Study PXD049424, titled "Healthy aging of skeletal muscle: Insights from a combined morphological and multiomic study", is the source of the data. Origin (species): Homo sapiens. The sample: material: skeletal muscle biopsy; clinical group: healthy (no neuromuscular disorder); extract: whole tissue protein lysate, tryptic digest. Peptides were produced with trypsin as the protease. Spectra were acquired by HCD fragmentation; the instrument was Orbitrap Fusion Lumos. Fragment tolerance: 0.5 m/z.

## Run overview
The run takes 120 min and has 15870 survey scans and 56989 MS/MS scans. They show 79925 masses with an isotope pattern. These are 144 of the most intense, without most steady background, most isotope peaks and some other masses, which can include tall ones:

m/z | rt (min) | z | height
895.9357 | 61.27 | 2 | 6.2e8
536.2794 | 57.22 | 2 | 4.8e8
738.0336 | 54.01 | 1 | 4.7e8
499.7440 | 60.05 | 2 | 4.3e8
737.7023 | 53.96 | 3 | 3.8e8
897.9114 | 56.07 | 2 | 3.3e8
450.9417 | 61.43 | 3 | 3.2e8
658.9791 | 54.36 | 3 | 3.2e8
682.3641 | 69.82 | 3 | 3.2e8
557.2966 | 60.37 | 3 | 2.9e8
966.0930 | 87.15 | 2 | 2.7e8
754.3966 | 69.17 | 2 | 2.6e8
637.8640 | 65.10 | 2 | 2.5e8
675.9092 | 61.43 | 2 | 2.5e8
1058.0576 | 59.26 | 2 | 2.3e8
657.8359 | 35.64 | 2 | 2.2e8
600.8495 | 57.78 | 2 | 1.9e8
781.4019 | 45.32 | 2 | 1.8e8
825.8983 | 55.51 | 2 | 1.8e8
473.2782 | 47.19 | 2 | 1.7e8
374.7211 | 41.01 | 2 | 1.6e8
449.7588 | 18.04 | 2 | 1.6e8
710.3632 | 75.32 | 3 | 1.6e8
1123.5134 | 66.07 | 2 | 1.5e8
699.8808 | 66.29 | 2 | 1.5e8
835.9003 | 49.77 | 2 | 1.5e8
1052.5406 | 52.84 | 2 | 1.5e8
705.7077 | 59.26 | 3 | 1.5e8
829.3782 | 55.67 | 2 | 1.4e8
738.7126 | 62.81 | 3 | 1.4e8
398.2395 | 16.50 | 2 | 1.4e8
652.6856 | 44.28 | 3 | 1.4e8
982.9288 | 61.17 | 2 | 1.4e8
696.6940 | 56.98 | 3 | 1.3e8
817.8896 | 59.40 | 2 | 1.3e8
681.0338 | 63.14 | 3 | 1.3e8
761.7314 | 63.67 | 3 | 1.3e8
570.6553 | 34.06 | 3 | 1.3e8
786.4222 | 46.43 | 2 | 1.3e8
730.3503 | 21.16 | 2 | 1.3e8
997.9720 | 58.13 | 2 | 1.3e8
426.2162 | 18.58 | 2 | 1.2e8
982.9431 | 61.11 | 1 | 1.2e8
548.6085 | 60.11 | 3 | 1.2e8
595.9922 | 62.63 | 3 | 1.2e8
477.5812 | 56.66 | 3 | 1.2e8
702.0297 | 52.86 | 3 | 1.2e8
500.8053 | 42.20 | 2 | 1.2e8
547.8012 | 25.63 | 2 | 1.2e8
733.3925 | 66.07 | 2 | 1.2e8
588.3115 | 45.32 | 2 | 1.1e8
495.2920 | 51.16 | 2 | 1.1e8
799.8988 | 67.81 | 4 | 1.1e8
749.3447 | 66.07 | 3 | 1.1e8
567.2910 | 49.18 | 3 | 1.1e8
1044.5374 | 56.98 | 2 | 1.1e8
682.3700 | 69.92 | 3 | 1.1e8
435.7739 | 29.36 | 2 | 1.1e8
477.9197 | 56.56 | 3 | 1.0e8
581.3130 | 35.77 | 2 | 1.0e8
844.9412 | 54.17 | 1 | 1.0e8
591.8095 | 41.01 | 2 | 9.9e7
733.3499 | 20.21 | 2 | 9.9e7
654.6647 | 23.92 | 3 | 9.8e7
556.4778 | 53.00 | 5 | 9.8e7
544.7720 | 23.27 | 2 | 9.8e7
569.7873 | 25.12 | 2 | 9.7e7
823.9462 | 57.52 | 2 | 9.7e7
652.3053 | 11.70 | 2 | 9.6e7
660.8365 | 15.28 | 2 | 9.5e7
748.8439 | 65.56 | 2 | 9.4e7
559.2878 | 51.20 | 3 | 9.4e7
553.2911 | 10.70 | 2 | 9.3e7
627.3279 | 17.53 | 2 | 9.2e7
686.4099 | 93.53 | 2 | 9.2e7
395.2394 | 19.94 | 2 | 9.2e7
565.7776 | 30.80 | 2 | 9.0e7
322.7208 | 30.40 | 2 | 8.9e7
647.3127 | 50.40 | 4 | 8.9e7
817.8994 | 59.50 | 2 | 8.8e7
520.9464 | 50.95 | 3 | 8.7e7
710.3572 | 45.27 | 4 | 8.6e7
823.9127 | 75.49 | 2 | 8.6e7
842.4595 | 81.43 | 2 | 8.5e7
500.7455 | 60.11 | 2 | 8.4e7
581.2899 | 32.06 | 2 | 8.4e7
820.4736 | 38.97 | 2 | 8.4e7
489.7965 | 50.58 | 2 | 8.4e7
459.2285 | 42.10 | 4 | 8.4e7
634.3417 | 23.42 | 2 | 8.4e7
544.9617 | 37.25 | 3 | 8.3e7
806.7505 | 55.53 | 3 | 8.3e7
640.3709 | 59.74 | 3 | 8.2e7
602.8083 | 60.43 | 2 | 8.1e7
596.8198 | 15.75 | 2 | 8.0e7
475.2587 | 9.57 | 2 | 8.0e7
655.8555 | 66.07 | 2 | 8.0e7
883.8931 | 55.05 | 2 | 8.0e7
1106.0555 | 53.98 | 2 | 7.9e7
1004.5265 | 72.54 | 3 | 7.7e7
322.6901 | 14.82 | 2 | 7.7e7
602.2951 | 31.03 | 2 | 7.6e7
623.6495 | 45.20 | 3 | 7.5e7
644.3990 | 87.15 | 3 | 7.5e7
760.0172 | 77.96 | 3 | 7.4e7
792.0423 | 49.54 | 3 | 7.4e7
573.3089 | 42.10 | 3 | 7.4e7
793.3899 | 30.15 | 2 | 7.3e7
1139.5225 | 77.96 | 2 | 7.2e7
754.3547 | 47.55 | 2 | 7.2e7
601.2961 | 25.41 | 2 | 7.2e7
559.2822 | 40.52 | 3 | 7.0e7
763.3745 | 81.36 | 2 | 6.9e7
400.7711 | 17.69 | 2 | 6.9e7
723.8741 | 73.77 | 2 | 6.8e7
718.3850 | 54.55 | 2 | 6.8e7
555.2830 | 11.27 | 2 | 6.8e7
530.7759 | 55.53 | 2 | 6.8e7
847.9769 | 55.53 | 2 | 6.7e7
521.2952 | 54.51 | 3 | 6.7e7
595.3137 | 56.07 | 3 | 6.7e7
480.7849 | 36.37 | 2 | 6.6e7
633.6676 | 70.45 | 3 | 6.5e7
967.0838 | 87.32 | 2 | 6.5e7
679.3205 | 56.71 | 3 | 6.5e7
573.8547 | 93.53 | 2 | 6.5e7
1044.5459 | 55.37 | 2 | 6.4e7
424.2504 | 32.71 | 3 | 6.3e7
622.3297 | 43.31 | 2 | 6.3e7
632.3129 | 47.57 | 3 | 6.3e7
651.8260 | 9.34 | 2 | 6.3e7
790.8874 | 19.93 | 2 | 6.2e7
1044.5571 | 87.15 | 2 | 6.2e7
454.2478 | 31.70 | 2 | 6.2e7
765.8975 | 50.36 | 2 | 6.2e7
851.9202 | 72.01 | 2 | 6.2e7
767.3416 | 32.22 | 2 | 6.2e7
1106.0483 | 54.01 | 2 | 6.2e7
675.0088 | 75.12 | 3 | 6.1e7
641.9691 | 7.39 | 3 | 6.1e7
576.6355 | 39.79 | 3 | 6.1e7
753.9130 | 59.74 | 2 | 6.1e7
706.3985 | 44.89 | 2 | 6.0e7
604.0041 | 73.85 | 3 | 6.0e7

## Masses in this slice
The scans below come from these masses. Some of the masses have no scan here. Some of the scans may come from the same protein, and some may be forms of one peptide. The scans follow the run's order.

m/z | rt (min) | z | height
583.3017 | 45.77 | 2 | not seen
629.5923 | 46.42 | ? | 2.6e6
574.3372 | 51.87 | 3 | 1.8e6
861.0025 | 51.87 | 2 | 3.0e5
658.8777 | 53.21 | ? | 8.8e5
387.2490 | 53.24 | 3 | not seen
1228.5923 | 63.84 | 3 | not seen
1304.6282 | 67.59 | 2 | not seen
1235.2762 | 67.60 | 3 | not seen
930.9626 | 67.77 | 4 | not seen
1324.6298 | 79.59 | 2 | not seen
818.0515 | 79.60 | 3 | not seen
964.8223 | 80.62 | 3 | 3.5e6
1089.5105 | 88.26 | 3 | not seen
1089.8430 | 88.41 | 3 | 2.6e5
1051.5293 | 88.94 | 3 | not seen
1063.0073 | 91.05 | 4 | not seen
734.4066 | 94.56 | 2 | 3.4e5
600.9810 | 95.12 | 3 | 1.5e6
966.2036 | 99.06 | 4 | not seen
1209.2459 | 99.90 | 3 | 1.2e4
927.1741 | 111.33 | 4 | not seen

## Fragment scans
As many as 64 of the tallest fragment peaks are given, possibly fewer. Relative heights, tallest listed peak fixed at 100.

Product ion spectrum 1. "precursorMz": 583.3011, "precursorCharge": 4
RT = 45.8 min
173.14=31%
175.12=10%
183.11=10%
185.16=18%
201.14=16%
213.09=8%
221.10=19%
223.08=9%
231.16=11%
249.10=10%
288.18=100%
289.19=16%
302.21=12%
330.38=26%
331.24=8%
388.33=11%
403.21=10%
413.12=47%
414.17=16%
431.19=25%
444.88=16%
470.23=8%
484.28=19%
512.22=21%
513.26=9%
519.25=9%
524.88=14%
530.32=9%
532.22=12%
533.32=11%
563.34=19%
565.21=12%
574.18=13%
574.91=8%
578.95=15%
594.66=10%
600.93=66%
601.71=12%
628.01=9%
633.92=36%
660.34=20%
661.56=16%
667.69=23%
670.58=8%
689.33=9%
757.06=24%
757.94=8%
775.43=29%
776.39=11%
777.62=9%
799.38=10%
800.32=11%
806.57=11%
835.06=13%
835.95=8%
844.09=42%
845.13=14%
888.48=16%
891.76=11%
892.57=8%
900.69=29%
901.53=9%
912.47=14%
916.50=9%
Fragment annotation: none
Rank 1: unidentified

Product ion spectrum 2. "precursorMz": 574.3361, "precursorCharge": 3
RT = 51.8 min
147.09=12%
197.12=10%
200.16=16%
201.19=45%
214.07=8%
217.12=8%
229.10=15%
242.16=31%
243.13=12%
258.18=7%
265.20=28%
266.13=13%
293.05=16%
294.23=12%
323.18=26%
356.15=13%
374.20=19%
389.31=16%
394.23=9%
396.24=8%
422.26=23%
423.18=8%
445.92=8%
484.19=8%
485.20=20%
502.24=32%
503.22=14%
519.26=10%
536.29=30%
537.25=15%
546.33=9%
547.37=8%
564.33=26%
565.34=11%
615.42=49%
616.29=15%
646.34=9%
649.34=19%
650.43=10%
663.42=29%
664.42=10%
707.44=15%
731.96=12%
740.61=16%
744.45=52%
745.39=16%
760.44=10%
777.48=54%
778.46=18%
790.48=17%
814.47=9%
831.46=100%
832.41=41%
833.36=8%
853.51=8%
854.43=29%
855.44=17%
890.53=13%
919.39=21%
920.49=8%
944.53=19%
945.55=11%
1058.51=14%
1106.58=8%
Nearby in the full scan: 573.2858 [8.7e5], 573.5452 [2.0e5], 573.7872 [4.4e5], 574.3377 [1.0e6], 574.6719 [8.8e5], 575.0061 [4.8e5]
Fragment annotation: 147.09 = y1+, 242.16 = b2+, 374.20 = y3+, 389.31 = b8++, 396.24 = b4+, 445.92 = b9++, 484.19 = y4-H2O+, 502.24 = y4+, 503.22 = y4+ isotope, 546.33 = b6-H2O+, 564.33 = b6+, 565.34 = b6+ isotope, 615.42 = y5+, 616.29 = y5+ isotope, 646.34 = b7-NH3+, 663.42 = b7+ or y12++, 740.61 = y14++, 744.45 = y6+, 745.39 = y6+ isotope, 777.48 = b8+, 778.46 = b8+ isotope, 814.47 = y7-NH3+, 831.46 = y7+, 832.41 = y7+ isotope, 890.53 = b9+, 944.53 = y8+, 945.55 = y8+ isotope, 1058.51 = y9+, 1106.58 = b11+
Rank 1: KLPGPAVNLSEIQNIK (confidence 0.99)
From: Small muscular protein (SMPX, Q9UHP9)

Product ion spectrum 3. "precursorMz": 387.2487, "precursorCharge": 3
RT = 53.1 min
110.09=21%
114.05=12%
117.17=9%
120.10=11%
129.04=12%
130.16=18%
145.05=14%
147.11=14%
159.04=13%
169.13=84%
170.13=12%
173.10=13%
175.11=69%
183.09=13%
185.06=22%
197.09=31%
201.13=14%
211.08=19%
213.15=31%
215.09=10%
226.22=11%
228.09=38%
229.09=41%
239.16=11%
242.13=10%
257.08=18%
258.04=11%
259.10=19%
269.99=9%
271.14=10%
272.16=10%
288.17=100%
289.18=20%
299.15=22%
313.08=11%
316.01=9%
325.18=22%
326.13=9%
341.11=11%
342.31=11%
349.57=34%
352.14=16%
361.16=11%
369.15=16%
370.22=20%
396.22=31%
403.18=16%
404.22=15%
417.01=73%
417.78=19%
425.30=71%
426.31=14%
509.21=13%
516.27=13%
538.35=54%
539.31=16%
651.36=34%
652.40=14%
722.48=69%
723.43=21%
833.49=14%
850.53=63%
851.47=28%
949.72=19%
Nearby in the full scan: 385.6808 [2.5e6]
Fragment annotation: 110.09 = imm(H), 175.11 = y1+, 183.09 = a2+, 211.08 = b2+, 213.15 = y3++, 271.14 = y2-NH3+, 288.17 = y2+, 349.57 = y9+++, 425.30 = y3+, 426.31 = y3+ isotope, 538.35 = y4+, 539.31 = y4+ isotope, 651.36 = y5+, 652.40 = y5+ isotope, 722.48 = y6+, 723.43 = y6+ isotope, 833.49 = y7-NH3+, 850.53 = y7+, 851.47 = y7+ isotope, 949.72 = y8+
Rank 1: IPVQALLHLR (confidence 0.99)
From: Guanine nucleotide-binding protein-like 1 (GNL1, P36915)

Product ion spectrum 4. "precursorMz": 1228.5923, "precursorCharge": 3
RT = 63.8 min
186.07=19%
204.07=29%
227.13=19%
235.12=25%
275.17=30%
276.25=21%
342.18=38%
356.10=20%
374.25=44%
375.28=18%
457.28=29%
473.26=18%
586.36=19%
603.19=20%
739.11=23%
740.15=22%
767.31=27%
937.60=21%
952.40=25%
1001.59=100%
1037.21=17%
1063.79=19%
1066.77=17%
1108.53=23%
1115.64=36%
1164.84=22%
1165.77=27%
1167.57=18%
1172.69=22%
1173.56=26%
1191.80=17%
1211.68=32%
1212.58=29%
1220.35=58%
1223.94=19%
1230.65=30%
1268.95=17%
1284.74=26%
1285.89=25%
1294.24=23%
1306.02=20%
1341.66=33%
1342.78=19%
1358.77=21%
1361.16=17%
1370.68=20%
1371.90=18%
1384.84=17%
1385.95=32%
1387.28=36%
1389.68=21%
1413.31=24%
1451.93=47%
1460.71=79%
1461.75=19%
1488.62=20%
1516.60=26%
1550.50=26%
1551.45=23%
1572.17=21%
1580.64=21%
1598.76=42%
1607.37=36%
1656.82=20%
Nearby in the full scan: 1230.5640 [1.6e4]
Fragment annotation: 186.07 = a2+ or y2-H2O+, 204.07 = y2+, 275.17 = y3+, 342.18 = b3+, 374.25 = y4+, 473.26 = y5+, 586.36 = y6+, 603.19 = b5+, 1063.79 = y11+, 1172.69 = b20++, 1370.68 = b12-H2O+, 1384.84 = b23++, 1413.31 = b24++, 1460.71 = y14-NH3+, 1461.75 = y14-NH3+ isotope, 1598.76 = y29++
Rank 1: NVQFNYPHTSVTDVTQNNFHNYFGGSEIVVAGK (confidence 0.90)

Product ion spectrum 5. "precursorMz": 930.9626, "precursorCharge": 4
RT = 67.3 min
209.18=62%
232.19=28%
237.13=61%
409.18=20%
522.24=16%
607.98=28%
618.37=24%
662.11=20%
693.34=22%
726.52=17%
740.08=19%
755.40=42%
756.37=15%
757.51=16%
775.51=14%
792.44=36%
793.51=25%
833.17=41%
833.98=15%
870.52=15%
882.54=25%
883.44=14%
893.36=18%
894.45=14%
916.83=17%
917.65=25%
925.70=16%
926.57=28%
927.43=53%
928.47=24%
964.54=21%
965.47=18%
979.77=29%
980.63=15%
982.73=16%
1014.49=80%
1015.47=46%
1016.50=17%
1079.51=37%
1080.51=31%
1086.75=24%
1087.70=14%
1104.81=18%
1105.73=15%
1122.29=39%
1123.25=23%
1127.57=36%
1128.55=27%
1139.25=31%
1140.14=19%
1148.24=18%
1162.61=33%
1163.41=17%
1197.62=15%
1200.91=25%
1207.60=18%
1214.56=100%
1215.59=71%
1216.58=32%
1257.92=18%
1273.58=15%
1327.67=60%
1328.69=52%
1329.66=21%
Fragment annotation: 209.18 = a2+, 232.19 = y2+, 237.13 = b2+, 409.18 = b4+, 522.24 = b5+, 607.98 = y11++, 618.37 = y5+, 662.11 = b13++, 693.34 = b7+, 740.08 = b15++, 755.40 = y6+, 756.37 = y6+ isotope, 757.51 = y14++, 792.44 = b8+, 833.17 = b17++, 870.52 = y7+, 882.54 = b18++, 893.36 = b9+, 927.43 = y8+, 928.47 = y8+ isotope, 964.54 = b10+, 979.77 = y18++, 982.73 = b20++, 1014.49 = y9+, 1015.47 = y9+ isotope, 1079.51 = b11+, 1080.51 = b11+ isotope, 1086.75 = y20++, 1104.81 = b22++, 1122.29 = y21++, 1127.57 = y10+, 1128.55 = y10+ isotope, 1139.25 = b23-H2O++, 1148.24 = b23++, 1162.61 = y34+++ or y22-H2O++, 1197.62 = b24++ or y11-NH3+, 1207.60 = b12+, 1214.56 = y11+, 1215.59 = y11+ isotope, 1257.92 = y24++, 1327.67 = y12+, 1328.69 = y12+ isotope
Rank 1: HVGDLGNVTADKDGVADVSIEDSVISLSGDHC[Carbamidomethyl]IIGR (confidence 0.99)
From: Superoxide dismutase [Cu-Zn] (SOD1, P00441)

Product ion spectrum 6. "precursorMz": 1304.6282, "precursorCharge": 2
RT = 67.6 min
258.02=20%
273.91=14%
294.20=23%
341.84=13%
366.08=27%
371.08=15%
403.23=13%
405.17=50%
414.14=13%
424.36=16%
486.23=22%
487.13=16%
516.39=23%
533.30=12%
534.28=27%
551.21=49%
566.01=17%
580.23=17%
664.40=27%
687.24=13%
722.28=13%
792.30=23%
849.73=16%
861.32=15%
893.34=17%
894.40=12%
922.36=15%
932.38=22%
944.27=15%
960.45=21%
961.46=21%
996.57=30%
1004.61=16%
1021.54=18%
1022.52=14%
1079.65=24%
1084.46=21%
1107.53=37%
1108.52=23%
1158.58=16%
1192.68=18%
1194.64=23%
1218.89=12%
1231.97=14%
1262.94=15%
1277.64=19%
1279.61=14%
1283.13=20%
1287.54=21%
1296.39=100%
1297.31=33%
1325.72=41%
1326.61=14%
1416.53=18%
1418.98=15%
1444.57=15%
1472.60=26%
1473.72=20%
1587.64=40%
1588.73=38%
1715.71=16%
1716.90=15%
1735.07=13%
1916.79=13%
Fragment annotation: 258.02 = b2+, 294.20 = y2+, 405.17 = y3-H2O+, 486.23 = b4+, 533.30 = y4-H2O+, 534.28 = y4-NH3+, 551.21 = y4+, 664.40 = y5+, 687.24 = b7+, 792.30 = y6+, 861.32 = b9+, 893.34 = y7+, 894.40 = y7+ isotope, 932.38 = a10+, 960.45 = b10+, 1021.54 = y8+, 1022.52 = y8+ isotope, 1107.53 = b11+, 1108.52 = b11+ isotope, 1194.64 = b12+, 1325.72 = b13+, 1326.61 = b13+ isotope, 1472.60 = b14+, 1473.72 = b14+ isotope, 1587.64 = b15+, 1588.73 = b15+ isotope, 1715.71 = b16+, 1716.90 = b16+ isotope
Rank 1: RTVEGGSSSVFSMFDQTQIQEFK (confidence 0.99)
From: Myosin regulatory light chain 11 (MYL11, Q96A32)

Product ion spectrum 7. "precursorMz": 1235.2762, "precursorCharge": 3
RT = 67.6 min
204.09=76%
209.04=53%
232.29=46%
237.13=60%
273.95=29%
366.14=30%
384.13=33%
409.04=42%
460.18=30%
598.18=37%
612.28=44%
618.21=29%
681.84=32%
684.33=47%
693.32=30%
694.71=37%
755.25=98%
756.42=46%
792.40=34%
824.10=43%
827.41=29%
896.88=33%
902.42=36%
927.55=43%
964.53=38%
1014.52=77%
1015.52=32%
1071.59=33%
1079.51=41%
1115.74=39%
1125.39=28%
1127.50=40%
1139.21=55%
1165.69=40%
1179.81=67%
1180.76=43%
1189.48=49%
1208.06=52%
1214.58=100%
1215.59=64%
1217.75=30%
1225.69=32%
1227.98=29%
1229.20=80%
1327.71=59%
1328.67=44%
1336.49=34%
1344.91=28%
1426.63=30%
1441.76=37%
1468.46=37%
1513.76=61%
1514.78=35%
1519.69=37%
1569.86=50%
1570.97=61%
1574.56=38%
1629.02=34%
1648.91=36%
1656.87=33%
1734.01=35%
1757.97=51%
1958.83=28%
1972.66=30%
Fragment annotation: none
Rank 1: none found

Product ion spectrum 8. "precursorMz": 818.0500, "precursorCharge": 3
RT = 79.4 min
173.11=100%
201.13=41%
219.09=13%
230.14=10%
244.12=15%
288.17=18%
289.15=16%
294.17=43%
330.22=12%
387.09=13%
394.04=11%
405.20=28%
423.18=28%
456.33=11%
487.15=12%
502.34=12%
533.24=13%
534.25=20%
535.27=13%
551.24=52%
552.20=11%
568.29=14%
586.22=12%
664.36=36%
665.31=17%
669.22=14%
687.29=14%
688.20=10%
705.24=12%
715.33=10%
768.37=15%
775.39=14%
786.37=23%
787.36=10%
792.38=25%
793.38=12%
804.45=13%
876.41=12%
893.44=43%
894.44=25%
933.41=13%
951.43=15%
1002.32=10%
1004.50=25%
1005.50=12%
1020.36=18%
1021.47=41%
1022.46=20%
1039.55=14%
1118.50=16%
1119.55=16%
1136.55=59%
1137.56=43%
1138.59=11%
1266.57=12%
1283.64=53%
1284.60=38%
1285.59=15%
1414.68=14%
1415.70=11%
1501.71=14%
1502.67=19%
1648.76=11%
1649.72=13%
Against scan 6, this peptide measures about 156.11 Da lighter. Recurring here: that scan's y2+, y4+, y5+, y6+, y7+ and y8+. Moved by the same mass: that scan's b4+ to 330.22 (b3+ here), b9+ to 705.24 (b8+ here), b10+ to 804.45 (b9+ here), b11+ to 951.43 (b10+ here).
Fragment annotation: 173.11 = a2+, 201.13 = b2+, 294.17 = y2+, 330.22 = b3+, 387.09 = b4+, 405.20 = y3-H2O+, 423.18 = y3+, 533.24 = y4-H2O+, 534.25 = y4-NH3+, 551.24 = y4+, 552.20 = y4+ isotope, 664.36 = y5+, 665.31 = y5+ isotope, 687.29 = b8-H2O+, 705.24 = b8+, 775.39 = y6-NH3+, 786.37 = b9-H2O+, 787.36 = b9-H2O+ isotope, 792.38 = y6+, 793.38 = y6+ isotope, 804.45 = b9+, 876.41 = y7-NH3+, 893.44 = y7+, 894.44 = y7+ isotope, 933.41 = b10-H2O+, 951.43 = b10+, 1004.50 = y8-NH3+, 1005.50 = y8-NH3+ isotope, 1021.47 = y8+, 1022.46 = y8+ isotope, 1118.50 = y9-H2O+, 1136.55 = y9+, 1137.56 = y9+ isotope, 1266.57 = y10-NH3+, 1283.64 = y10+, 1284.60 = y10+ isotope, 1414.68 = y11+, 1415.70 = y11+ isotope, 1501.71 = y12+, 1648.76 = y13+, 1649.72 = y13+ isotope
Rank 1: TVEGGSSSVFSMFDQTQIQEFK (confidence 0.99)
From: Myosin regulatory light chain 11 (MYL11, Q96A32)

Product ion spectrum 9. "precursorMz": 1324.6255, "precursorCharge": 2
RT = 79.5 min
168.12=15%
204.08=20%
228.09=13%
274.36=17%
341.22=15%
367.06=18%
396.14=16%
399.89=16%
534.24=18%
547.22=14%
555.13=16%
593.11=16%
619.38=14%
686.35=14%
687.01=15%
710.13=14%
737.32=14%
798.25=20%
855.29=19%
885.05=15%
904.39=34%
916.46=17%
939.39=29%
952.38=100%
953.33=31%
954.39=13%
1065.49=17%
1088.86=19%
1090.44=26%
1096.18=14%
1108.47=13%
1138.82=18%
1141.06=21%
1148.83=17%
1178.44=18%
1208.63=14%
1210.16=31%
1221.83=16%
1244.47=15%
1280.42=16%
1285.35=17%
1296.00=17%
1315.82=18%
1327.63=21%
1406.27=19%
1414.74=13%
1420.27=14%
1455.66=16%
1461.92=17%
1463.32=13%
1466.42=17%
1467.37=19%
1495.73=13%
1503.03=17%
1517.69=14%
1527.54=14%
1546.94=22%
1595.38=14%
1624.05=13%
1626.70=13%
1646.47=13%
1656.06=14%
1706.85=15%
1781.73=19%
Fragment annotation: none
Rank 1: no confident match

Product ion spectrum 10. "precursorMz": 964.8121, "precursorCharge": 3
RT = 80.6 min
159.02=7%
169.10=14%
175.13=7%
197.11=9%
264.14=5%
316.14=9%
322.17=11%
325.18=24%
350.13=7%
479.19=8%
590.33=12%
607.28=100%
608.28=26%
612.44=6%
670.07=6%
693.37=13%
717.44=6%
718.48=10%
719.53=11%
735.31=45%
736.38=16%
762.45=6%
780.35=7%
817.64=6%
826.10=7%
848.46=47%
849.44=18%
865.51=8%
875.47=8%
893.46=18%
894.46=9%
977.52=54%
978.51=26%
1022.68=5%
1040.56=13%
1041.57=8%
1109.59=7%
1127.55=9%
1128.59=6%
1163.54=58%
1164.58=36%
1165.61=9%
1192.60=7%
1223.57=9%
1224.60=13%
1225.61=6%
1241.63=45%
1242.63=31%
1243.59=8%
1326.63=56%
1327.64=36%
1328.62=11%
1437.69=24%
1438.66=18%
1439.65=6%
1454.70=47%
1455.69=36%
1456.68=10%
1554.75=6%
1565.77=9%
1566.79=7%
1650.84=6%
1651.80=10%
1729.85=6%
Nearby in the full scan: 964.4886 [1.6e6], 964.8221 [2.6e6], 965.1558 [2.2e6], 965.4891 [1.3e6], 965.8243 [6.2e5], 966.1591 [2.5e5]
Fragment annotation: 159.02 = imm(W), 175.13 = y1+, 322.17 = y2+, 590.33 = y5-NH3+, 607.28 = y5+, 608.28 = y5+ isotope, 612.44 = b12-H2O++, 670.07 = b13++, 693.37 = b7+, 717.44 = y6-H2O+, 719.53 = b14++, 735.31 = y6+, 736.38 = y6+ isotope, 762.45 = b8-H2O+, 780.35 = b8+, 817.64 = y13-H2O++, 848.46 = y7+, 849.44 = y7+ isotope, 865.51 = b16++ or a9+, 875.47 = b9-H2O+, 893.46 = b9+, 894.46 = b9+ isotope, 977.52 = y8+, 978.51 = y8+ isotope, 1040.56 = b10+, 1041.57 = b10+ isotope, 1109.59 = b11-H2O+, 1127.55 = b11+, 1128.59 = b11+ isotope, 1163.54 = y9+, 1164.58 = y9+ isotope, 1223.57 = b12-H2O+, 1224.60 = b12-NH3+, 1225.61 = b12-NH3+ isotope, 1241.63 = b12+, 1242.63 = b12+ isotope, 1326.63 = y10+, 1327.64 = y10+ isotope, 1437.69 = b14+, 1455.69 = y11+, 1456.68 = y11+ isotope, 1554.75 = y12+, 1566.79 = b15+, 1651.80 = y13+, 1729.85 = b16+
Rank 1: KASYSGVSLFSNPVQ[Deamidated]YWEIQPSTFR (confidence 0.45) / KASYSGVSLFSN[Deamidated]PVQYWEIQPSTFR (confidence 0.40) / something else (confidence 0.15)
The site of the modification is ambiguous.
From: Decorin (DCN, P07585)

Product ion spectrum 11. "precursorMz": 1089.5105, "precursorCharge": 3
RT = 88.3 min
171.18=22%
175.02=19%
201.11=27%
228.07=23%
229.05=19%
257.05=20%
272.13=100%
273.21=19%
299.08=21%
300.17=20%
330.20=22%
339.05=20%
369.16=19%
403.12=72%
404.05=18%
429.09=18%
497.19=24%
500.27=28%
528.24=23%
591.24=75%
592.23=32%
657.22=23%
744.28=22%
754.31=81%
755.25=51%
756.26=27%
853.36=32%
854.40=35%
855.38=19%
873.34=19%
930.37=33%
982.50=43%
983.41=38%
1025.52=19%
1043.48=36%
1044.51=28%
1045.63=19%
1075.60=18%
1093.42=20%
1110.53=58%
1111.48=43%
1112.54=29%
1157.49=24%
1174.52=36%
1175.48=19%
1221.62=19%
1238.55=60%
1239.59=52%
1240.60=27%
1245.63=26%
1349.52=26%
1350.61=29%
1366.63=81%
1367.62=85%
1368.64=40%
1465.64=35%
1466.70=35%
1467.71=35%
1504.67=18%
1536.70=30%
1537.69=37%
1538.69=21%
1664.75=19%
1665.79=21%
Fragment annotation: 171.18 = b2+, 175.02 = y1+, 272.13 = y2+, 403.12 = y3+, 404.05 = y3+ isotope, 500.27 = a5+, 528.24 = b5+, 591.24 = y5+, 592.23 = y5+ isotope, 657.22 = b6+, 744.28 = b7+, 754.31 = y6+, 755.25 = y6+ isotope, 853.36 = y7+, 873.34 = b8+, 930.37 = b9+, 982.50 = y8+, 1025.52 = b10-H2O+, 1043.48 = b10+, 1044.51 = b10+ isotope, 1093.42 = y9-NH3+, 1110.53 = y9+, 1111.48 = y9+ isotope, 1157.49 = b11-NH3+, 1174.52 = b11+, 1175.48 = b11+ isotope, 1238.55 = y10+, 1239.59 = y10+ isotope, 1245.63 = b12+, 1349.52 = y11-NH3+, 1366.63 = y11+, 1367.62 = b25++, 1465.64 = y12+, 1466.70 = y12+ isotope, 1536.70 = y13+, 1537.69 = b28-H2O++, 1664.75 = y14+, 1665.79 = y14+ isotope
Rank 1: VAEDLESEGLMAEEVQAVQQQEVYGMMPR (confidence 0.99)
From: Spectrin alpha chain, non-erythrocytic 1 (SPTAN1, Q13813)

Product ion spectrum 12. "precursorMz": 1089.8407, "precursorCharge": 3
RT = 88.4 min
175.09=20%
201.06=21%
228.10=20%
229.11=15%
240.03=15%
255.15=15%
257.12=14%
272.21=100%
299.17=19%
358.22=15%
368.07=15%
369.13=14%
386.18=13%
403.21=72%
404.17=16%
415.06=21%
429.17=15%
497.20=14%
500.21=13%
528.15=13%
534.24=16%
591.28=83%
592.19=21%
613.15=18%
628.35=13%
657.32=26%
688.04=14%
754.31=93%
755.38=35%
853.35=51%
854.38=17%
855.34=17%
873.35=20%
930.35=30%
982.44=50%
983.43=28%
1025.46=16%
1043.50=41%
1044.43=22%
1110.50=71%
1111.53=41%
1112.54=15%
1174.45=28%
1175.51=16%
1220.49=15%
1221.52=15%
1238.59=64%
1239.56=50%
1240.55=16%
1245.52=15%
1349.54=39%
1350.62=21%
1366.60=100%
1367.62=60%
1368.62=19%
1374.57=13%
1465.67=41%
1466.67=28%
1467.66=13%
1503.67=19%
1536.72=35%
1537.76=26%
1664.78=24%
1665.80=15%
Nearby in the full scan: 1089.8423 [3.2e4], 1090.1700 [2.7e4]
Fragment annotation: 175.09 = y1+, 255.15 = y2-NH3+, 272.21 = y2+, 386.18 = y3-NH3+, 403.21 = y3+, 404.17 = y3+ isotope, 415.06 = b4+, 500.21 = a5+, 528.15 = b5+, 534.24 = y4+, 591.28 = y5+, 592.19 = y5+ isotope, 657.32 = b6+, 688.04 = b13++, 754.31 = y6+, 755.38 = y6+ isotope, 853.35 = y7+, 854.38 = y7+ isotope, 855.34 = b8-H2O+, 873.35 = b8+, 930.35 = b9+, 982.44 = y8+, 983.43 = y8+ isotope, 1025.46 = b10-H2O+, 1043.50 = b10+, 1044.43 = b10+ isotope, 1110.50 = y9+, 1111.53 = y9+ isotope, 1174.45 = b11+, 1175.51 = b11+ isotope, 1220.49 = y10-H2O+, 1221.52 = y10-NH3+, 1238.59 = y10+, 1239.56 = y10+ isotope, 1245.52 = b12+, 1349.54 = y11-NH3+, 1350.62 = y11-NH3+ isotope, 1366.60 = y11+, 1367.62 = y11+ isotope, 1374.57 = b13+, 1465.67 = y12+, 1466.67 = y12+ isotope, 1503.67 = b14+, 1536.72 = y13+, 1537.76 = y13+ isotope, 1664.78 = y14+, 1665.80 = y14+ isotope
Rank 1: VAEDLESEGLMAEEVQAVQQQEVYGMMPR picked at isotope +1 (confidence 0.90)
From: Spectrin alpha chain, non-erythrocytic 1 (SPTAN1, Q13813)

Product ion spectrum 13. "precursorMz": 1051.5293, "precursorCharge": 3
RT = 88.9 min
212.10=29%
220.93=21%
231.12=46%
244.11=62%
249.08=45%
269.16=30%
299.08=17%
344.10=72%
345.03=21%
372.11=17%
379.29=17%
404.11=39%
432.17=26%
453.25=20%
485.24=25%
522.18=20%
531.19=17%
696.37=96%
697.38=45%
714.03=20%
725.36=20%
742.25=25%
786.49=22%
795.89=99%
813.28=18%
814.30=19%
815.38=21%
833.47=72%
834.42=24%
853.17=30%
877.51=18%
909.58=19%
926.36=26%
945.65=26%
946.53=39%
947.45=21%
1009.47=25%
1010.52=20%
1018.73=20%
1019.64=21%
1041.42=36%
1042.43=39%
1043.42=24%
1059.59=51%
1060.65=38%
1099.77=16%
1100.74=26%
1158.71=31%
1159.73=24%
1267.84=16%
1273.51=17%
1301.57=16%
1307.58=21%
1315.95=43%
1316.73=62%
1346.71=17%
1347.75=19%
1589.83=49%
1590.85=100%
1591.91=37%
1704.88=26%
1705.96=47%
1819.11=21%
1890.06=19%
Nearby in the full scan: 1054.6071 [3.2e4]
Fragment annotation: 231.12 = b2-H2O+, 244.11 = y2+, 249.08 = b2+, 344.10 = b3-H2O+, 372.11 = y3+, 485.24 = y4+, 522.18 = b4+, 531.19 = y14+++, 696.37 = y6+, 697.38 = y6+ isotope, 795.89 = y14++, 815.38 = y7-H2O+, 833.47 = y7+, 834.42 = y7+ isotope, 853.17 = y15++, 945.65 = y17++, 946.53 = y8+, 947.45 = y8+ isotope, 1059.59 = y9+, 1060.65 = y9+ isotope, 1100.74 = y19++, 1158.71 = y10+, 1159.73 = y10+ isotope, 1267.84 = y22++, 1315.95 = y23++, 1590.85 = y14+, 1591.91 = y14+ isotope, 1705.96 = y15+, 1819.11 = y16+, 1890.06 = y17+
Rank 1: FTLC[Carbamidomethyl]PNGYYFAIDPN[Deamidated]GYVLLHPNLQPK (confidence 0.70) / FTLC[Carbamidomethyl]PNGYYFAIDPNGYVLLHPNLQPK picked at isotope +1 (confidence 0.20)
From: Voltage-dependent calcium channel subunit alpha-2/delta-1 (CACNA2D1, P54289)

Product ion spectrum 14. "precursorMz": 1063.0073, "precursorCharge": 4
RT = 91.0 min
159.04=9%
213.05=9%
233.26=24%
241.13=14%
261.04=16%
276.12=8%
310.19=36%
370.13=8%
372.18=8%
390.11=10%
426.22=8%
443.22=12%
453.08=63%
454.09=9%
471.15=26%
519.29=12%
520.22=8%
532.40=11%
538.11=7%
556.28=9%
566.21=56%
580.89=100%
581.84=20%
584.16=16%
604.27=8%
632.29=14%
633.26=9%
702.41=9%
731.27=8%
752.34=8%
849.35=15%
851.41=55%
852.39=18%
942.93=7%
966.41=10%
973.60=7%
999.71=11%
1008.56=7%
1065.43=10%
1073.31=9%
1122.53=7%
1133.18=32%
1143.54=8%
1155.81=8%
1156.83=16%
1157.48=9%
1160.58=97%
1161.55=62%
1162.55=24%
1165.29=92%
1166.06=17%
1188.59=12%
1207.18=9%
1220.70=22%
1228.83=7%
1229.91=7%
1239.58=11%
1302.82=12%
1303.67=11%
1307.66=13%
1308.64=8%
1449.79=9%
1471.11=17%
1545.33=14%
Fragment annotation: 159.04 = imm(W), 213.05 = y3++, 233.26 = a2+, 261.04 = b2+, 310.19 = y2+, 372.18 = b3-H2O+, 390.11 = b3+, 426.22 = y8++, 519.29 = b4+, 532.40 = y10++, 580.89 = y11++, 604.27 = a5+, 632.29 = b5+, 752.34 = y7+, 851.41 = y8+, 852.39 = y8+ isotope, 966.41 = y9+, 999.71 = b16++, 1133.18 = b28+++, 1143.54 = y11-NH3+, 1160.58 = y11+, 1161.55 = y11+ isotope, 1307.66 = y12+, 1308.64 = y12+ isotope, 1449.79 = y14+ or y25++, 1471.11 = b24++
Rank 1: FLEELLTTQC[Carbamidomethyl]DRFSQEEIKNMWAAFPPDVGGNVDYK picked at isotope +1 (confidence 0.85) / something else (confidence 0.15)
From: Myosin regulatory light chain 11 (MYL11, Q96A32)

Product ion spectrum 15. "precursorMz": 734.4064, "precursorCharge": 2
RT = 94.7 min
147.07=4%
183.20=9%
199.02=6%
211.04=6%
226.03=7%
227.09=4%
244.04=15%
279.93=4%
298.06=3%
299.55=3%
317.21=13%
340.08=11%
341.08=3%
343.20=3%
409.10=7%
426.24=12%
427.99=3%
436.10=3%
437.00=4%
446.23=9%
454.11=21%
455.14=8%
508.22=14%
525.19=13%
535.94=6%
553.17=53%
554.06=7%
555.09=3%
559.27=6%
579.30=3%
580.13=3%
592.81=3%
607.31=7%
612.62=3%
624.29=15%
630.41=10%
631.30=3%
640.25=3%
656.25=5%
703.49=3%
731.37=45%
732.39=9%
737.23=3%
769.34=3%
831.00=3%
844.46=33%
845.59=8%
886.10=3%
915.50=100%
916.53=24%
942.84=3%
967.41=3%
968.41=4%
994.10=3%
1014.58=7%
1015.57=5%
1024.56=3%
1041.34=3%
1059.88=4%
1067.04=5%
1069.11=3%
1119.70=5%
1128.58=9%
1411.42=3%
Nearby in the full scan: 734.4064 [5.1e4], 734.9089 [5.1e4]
Fragment annotation: none
Rank 1: unknown

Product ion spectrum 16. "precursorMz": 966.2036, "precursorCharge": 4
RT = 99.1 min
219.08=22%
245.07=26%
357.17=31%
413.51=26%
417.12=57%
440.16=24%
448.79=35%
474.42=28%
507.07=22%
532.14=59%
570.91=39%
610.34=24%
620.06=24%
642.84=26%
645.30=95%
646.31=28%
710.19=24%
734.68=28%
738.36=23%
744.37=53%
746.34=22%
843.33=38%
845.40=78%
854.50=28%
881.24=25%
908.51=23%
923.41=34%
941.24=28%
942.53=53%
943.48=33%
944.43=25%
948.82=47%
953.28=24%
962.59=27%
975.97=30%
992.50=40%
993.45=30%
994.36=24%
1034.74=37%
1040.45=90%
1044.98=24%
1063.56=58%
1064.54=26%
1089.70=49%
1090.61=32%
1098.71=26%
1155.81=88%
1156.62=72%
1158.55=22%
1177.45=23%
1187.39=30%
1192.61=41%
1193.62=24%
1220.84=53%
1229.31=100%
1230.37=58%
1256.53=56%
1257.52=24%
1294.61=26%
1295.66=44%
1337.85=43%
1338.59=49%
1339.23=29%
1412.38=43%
Fragment annotation: 357.17 = b3+, 417.12 = y3+, 532.14 = y4+, 645.30 = y5+, 646.31 = y5+ isotope, 744.37 = y6+, 843.33 = b9-H3PO4+, 845.40 = y7+, 942.53 = b10-H3PO4+, 943.48 = b10-H3PO4+ isotope, 948.82 = b17++, 992.50 = y8+, 993.45 = y8+ isotope, 1040.45 = b10+, 1063.56 = y9+, 1064.54 = y9+ isotope, 1155.81 = y19++, 1187.39 = b11+, 1192.61 = y10+, 1193.62 = y10+ isotope, 1229.31 = y20++, 1256.53 = b12-H2O+, 1294.61 = y21++, 1338.59 = y22++
Rank 1: RTVEGGS[Phospho]SSVFSMFDQTQIQEFKEAFTVIDQNR (confidence 0.65) / RTVEGGSS[Phospho]SVFSMFDQTQIQEFKEAFTVIDQNR (confidence 0.15) / RT[Phospho]VEGGSSSVFSMFDQTQIQEFKEAFTVIDQNR (confidence 0.10)
The site of the modification is ambiguous.
From: Myosin regulatory light chain 11 (MYL11, Q96A32)

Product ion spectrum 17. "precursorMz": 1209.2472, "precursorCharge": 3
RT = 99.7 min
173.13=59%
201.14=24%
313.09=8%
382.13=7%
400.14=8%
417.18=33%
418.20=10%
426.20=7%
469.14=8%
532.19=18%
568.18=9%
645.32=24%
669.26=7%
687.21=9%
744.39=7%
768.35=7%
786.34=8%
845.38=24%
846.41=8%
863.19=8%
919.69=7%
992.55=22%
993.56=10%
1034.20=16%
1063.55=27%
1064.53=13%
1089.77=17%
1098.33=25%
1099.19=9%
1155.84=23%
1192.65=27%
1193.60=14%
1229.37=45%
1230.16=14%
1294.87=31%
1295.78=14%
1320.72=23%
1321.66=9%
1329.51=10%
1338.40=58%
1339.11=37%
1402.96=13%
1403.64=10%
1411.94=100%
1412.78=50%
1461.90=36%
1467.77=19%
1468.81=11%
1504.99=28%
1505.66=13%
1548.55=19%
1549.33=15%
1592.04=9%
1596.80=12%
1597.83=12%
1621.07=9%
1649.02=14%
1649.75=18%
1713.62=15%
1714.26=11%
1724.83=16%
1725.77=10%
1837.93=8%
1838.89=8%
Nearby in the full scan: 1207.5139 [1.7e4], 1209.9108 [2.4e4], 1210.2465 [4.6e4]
Compared with scan 8, this peptide measures about 1173.59 Da heavier. Recurring here: scan 8's b2+. Shifted by that mass: scan 8's y2+ to 1467.77 (y12+ here), y3+ to 1596.80 (y13+ here), y4+ to 1724.83 (y14+ here), y5+ to 1837.93 (y15+ here).
Fragment annotation: 173.13 = a2+, 201.14 = b2+, 400.14 = y3-NH3+, 417.18 = y3+, 418.20 = y3+ isotope, 426.20 = b5-H2O+, 532.19 = y4+, 645.32 = y5+, 687.21 = b8-H2O+, 744.39 = y6+, 786.34 = b9-H2O+, 845.38 = y7+, 846.41 = y7+ isotope, 863.19 = y14++, 919.69 = y15++, 992.55 = y8+, 993.56 = y8+ isotope, 1034.20 = y17++, 1063.55 = y9+, 1064.53 = y9+ isotope, 1098.33 = y18++, 1155.84 = y19++, 1192.65 = y10+, 1193.60 = y10+ isotope, 1229.37 = y20++, 1294.87 = y21++, 1320.72 = y11+, 1321.66 = y11+ isotope, 1338.40 = y22++, 1403.64 = a14+, 1411.94 = y23++, 1467.77 = y12+, 1468.81 = y12+ isotope, 1504.99 = y25++, 1548.55 = y26++, 1592.04 = y27++, 1596.80 = y13+, 1597.83 = y13+ isotope, 1649.02 = y29++, 1713.62 = y30++, 1724.83 = y14+, 1725.77 = y14+ isotope, 1837.93 = y15+, 1838.89 = y15+ isotope
Rank 1: TVEGGSSSVFSMFDQTQIQEFKEAFTVIDQNR (confidence 0.99)
From: Myosin regulatory light chain 11 (MYL11, Q96A32)

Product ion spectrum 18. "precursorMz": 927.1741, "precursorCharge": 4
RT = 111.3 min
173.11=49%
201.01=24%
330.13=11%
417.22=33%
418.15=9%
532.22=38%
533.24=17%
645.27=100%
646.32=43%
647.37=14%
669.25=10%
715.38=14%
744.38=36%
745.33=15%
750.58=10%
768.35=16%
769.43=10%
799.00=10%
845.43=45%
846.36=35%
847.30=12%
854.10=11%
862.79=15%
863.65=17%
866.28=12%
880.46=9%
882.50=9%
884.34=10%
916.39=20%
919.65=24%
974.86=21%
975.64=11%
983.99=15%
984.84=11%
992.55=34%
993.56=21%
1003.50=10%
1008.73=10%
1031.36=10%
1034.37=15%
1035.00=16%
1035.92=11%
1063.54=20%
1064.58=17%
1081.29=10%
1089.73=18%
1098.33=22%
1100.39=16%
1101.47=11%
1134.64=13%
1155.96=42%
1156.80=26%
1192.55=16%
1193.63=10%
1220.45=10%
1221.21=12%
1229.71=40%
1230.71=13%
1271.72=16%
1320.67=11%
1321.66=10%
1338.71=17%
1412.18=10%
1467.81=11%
Fragment annotation: 173.11 = a2+, 201.01 = b2+, 330.13 = b3+, 417.22 = y3+, 418.15 = y3+ isotope, 532.22 = y4+, 533.24 = y4+ isotope, 645.27 = y5+, 646.32 = y5+ isotope, 744.38 = y6+, 745.33 = y6+ isotope, 799.00 = y13++, 845.43 = y7+, 866.28 = b9-H2O+, 884.34 = b9+, 919.65 = y15++, 983.99 = y16++, 992.55 = y8+, 993.56 = y8+ isotope, 1003.50 = y25+++ or a10+, 1031.36 = b10+, 1034.37 = y17++, 1063.54 = y9+, 1098.33 = y18++, 1100.39 = b11-H2O+, 1101.47 = b11-H2O+ isotope, 1155.96 = y19++, 1192.55 = y10+, 1320.67 = y11+, 1321.66 = y11+ isotope, 1467.81 = y12+
Rank 1: TVEGGSS[Phospho]SVFSMFDQTQIQEFKEAFTVIDQNR (confidence 0.40) / TVEGGS[Phospho]SSVFSMFDQTQIQEFKEAFTVIDQNR (confidence 0.35) / TVEGGSSS[Phospho]VFSMFDQTQIQEFKEAFTVIDQNR (confidence 0.15)
The site of the modification is ambiguous.
From: Myosin regulatory light chain 11 (MYL11, Q96A32)

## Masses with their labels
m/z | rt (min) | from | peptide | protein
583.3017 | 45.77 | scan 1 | unknown | -
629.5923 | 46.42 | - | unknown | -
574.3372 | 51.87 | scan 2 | KLPGPAVNLSEIQNIK | SMPX
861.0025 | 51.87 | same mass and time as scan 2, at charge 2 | KLPGPAVNLSEIQNIK | SMPX
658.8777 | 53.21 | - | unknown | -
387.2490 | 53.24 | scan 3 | IPVQALLHLR | GNL1
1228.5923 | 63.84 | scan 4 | NVQFNYPHTSVTDVTQNNFHNYFGGSEIVVAGK | -
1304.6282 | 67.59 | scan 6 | RTVEGGSSSVFSMFDQTQIQEFK | MYL11
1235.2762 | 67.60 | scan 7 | unknown | -
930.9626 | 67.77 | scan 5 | HVGDLGNVTADKDGVADVSIEDSVISLSGDHC[Carbamidomethyl]IIGR | SOD1
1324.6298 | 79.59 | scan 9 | unknown | -
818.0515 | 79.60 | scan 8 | TVEGGSSSVFSMFDQTQIQEFK | MYL11
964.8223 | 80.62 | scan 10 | KASYSGVSLFSNPVQ[Deamidated]YWEIQPSTFR (site uncertain) | DCN
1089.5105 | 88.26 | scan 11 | VAEDLESEGLMAEEVQAVQQQEVYGMMPR | SPTAN1
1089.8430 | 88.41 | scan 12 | VAEDLESEGLMAEEVQAVQQQEVYGMMPR picked at isotope +1 | SPTAN1
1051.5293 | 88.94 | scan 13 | FTLC[Carbamidomethyl]PNGYYFAIDPN[Deamidated]GYVLLHPNLQPK (modification uncertain) | CACNA2D1
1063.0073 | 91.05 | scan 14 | FLEELLTTQC[Carbamidomethyl]DRFSQEEIKNMWAAFPPDVGGNVDYK picked at isotope +1 | MYL11
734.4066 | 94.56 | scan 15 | unknown | -
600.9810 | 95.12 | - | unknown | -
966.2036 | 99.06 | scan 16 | RTVEGGS[Phospho]SSVFSMFDQTQIQEFKEAFTVIDQNR (site uncertain) | MYL11
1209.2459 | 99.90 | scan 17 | TVEGGSSSVFSMFDQTQIQEFKEAFTVIDQNR | MYL11
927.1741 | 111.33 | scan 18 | TVEGGSS[Phospho]SVFSMFDQTQIQEFKEAFTVIDQNR (site uncertain) | MYL11

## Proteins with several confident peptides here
- Scans 6, 8, 14, 16, 17 and 18: 5 peptides of Myosin regulatory light chain 11 (MYL11, Q96A32). These scans cover residues 9-41 and 119-154 of its 169 residues.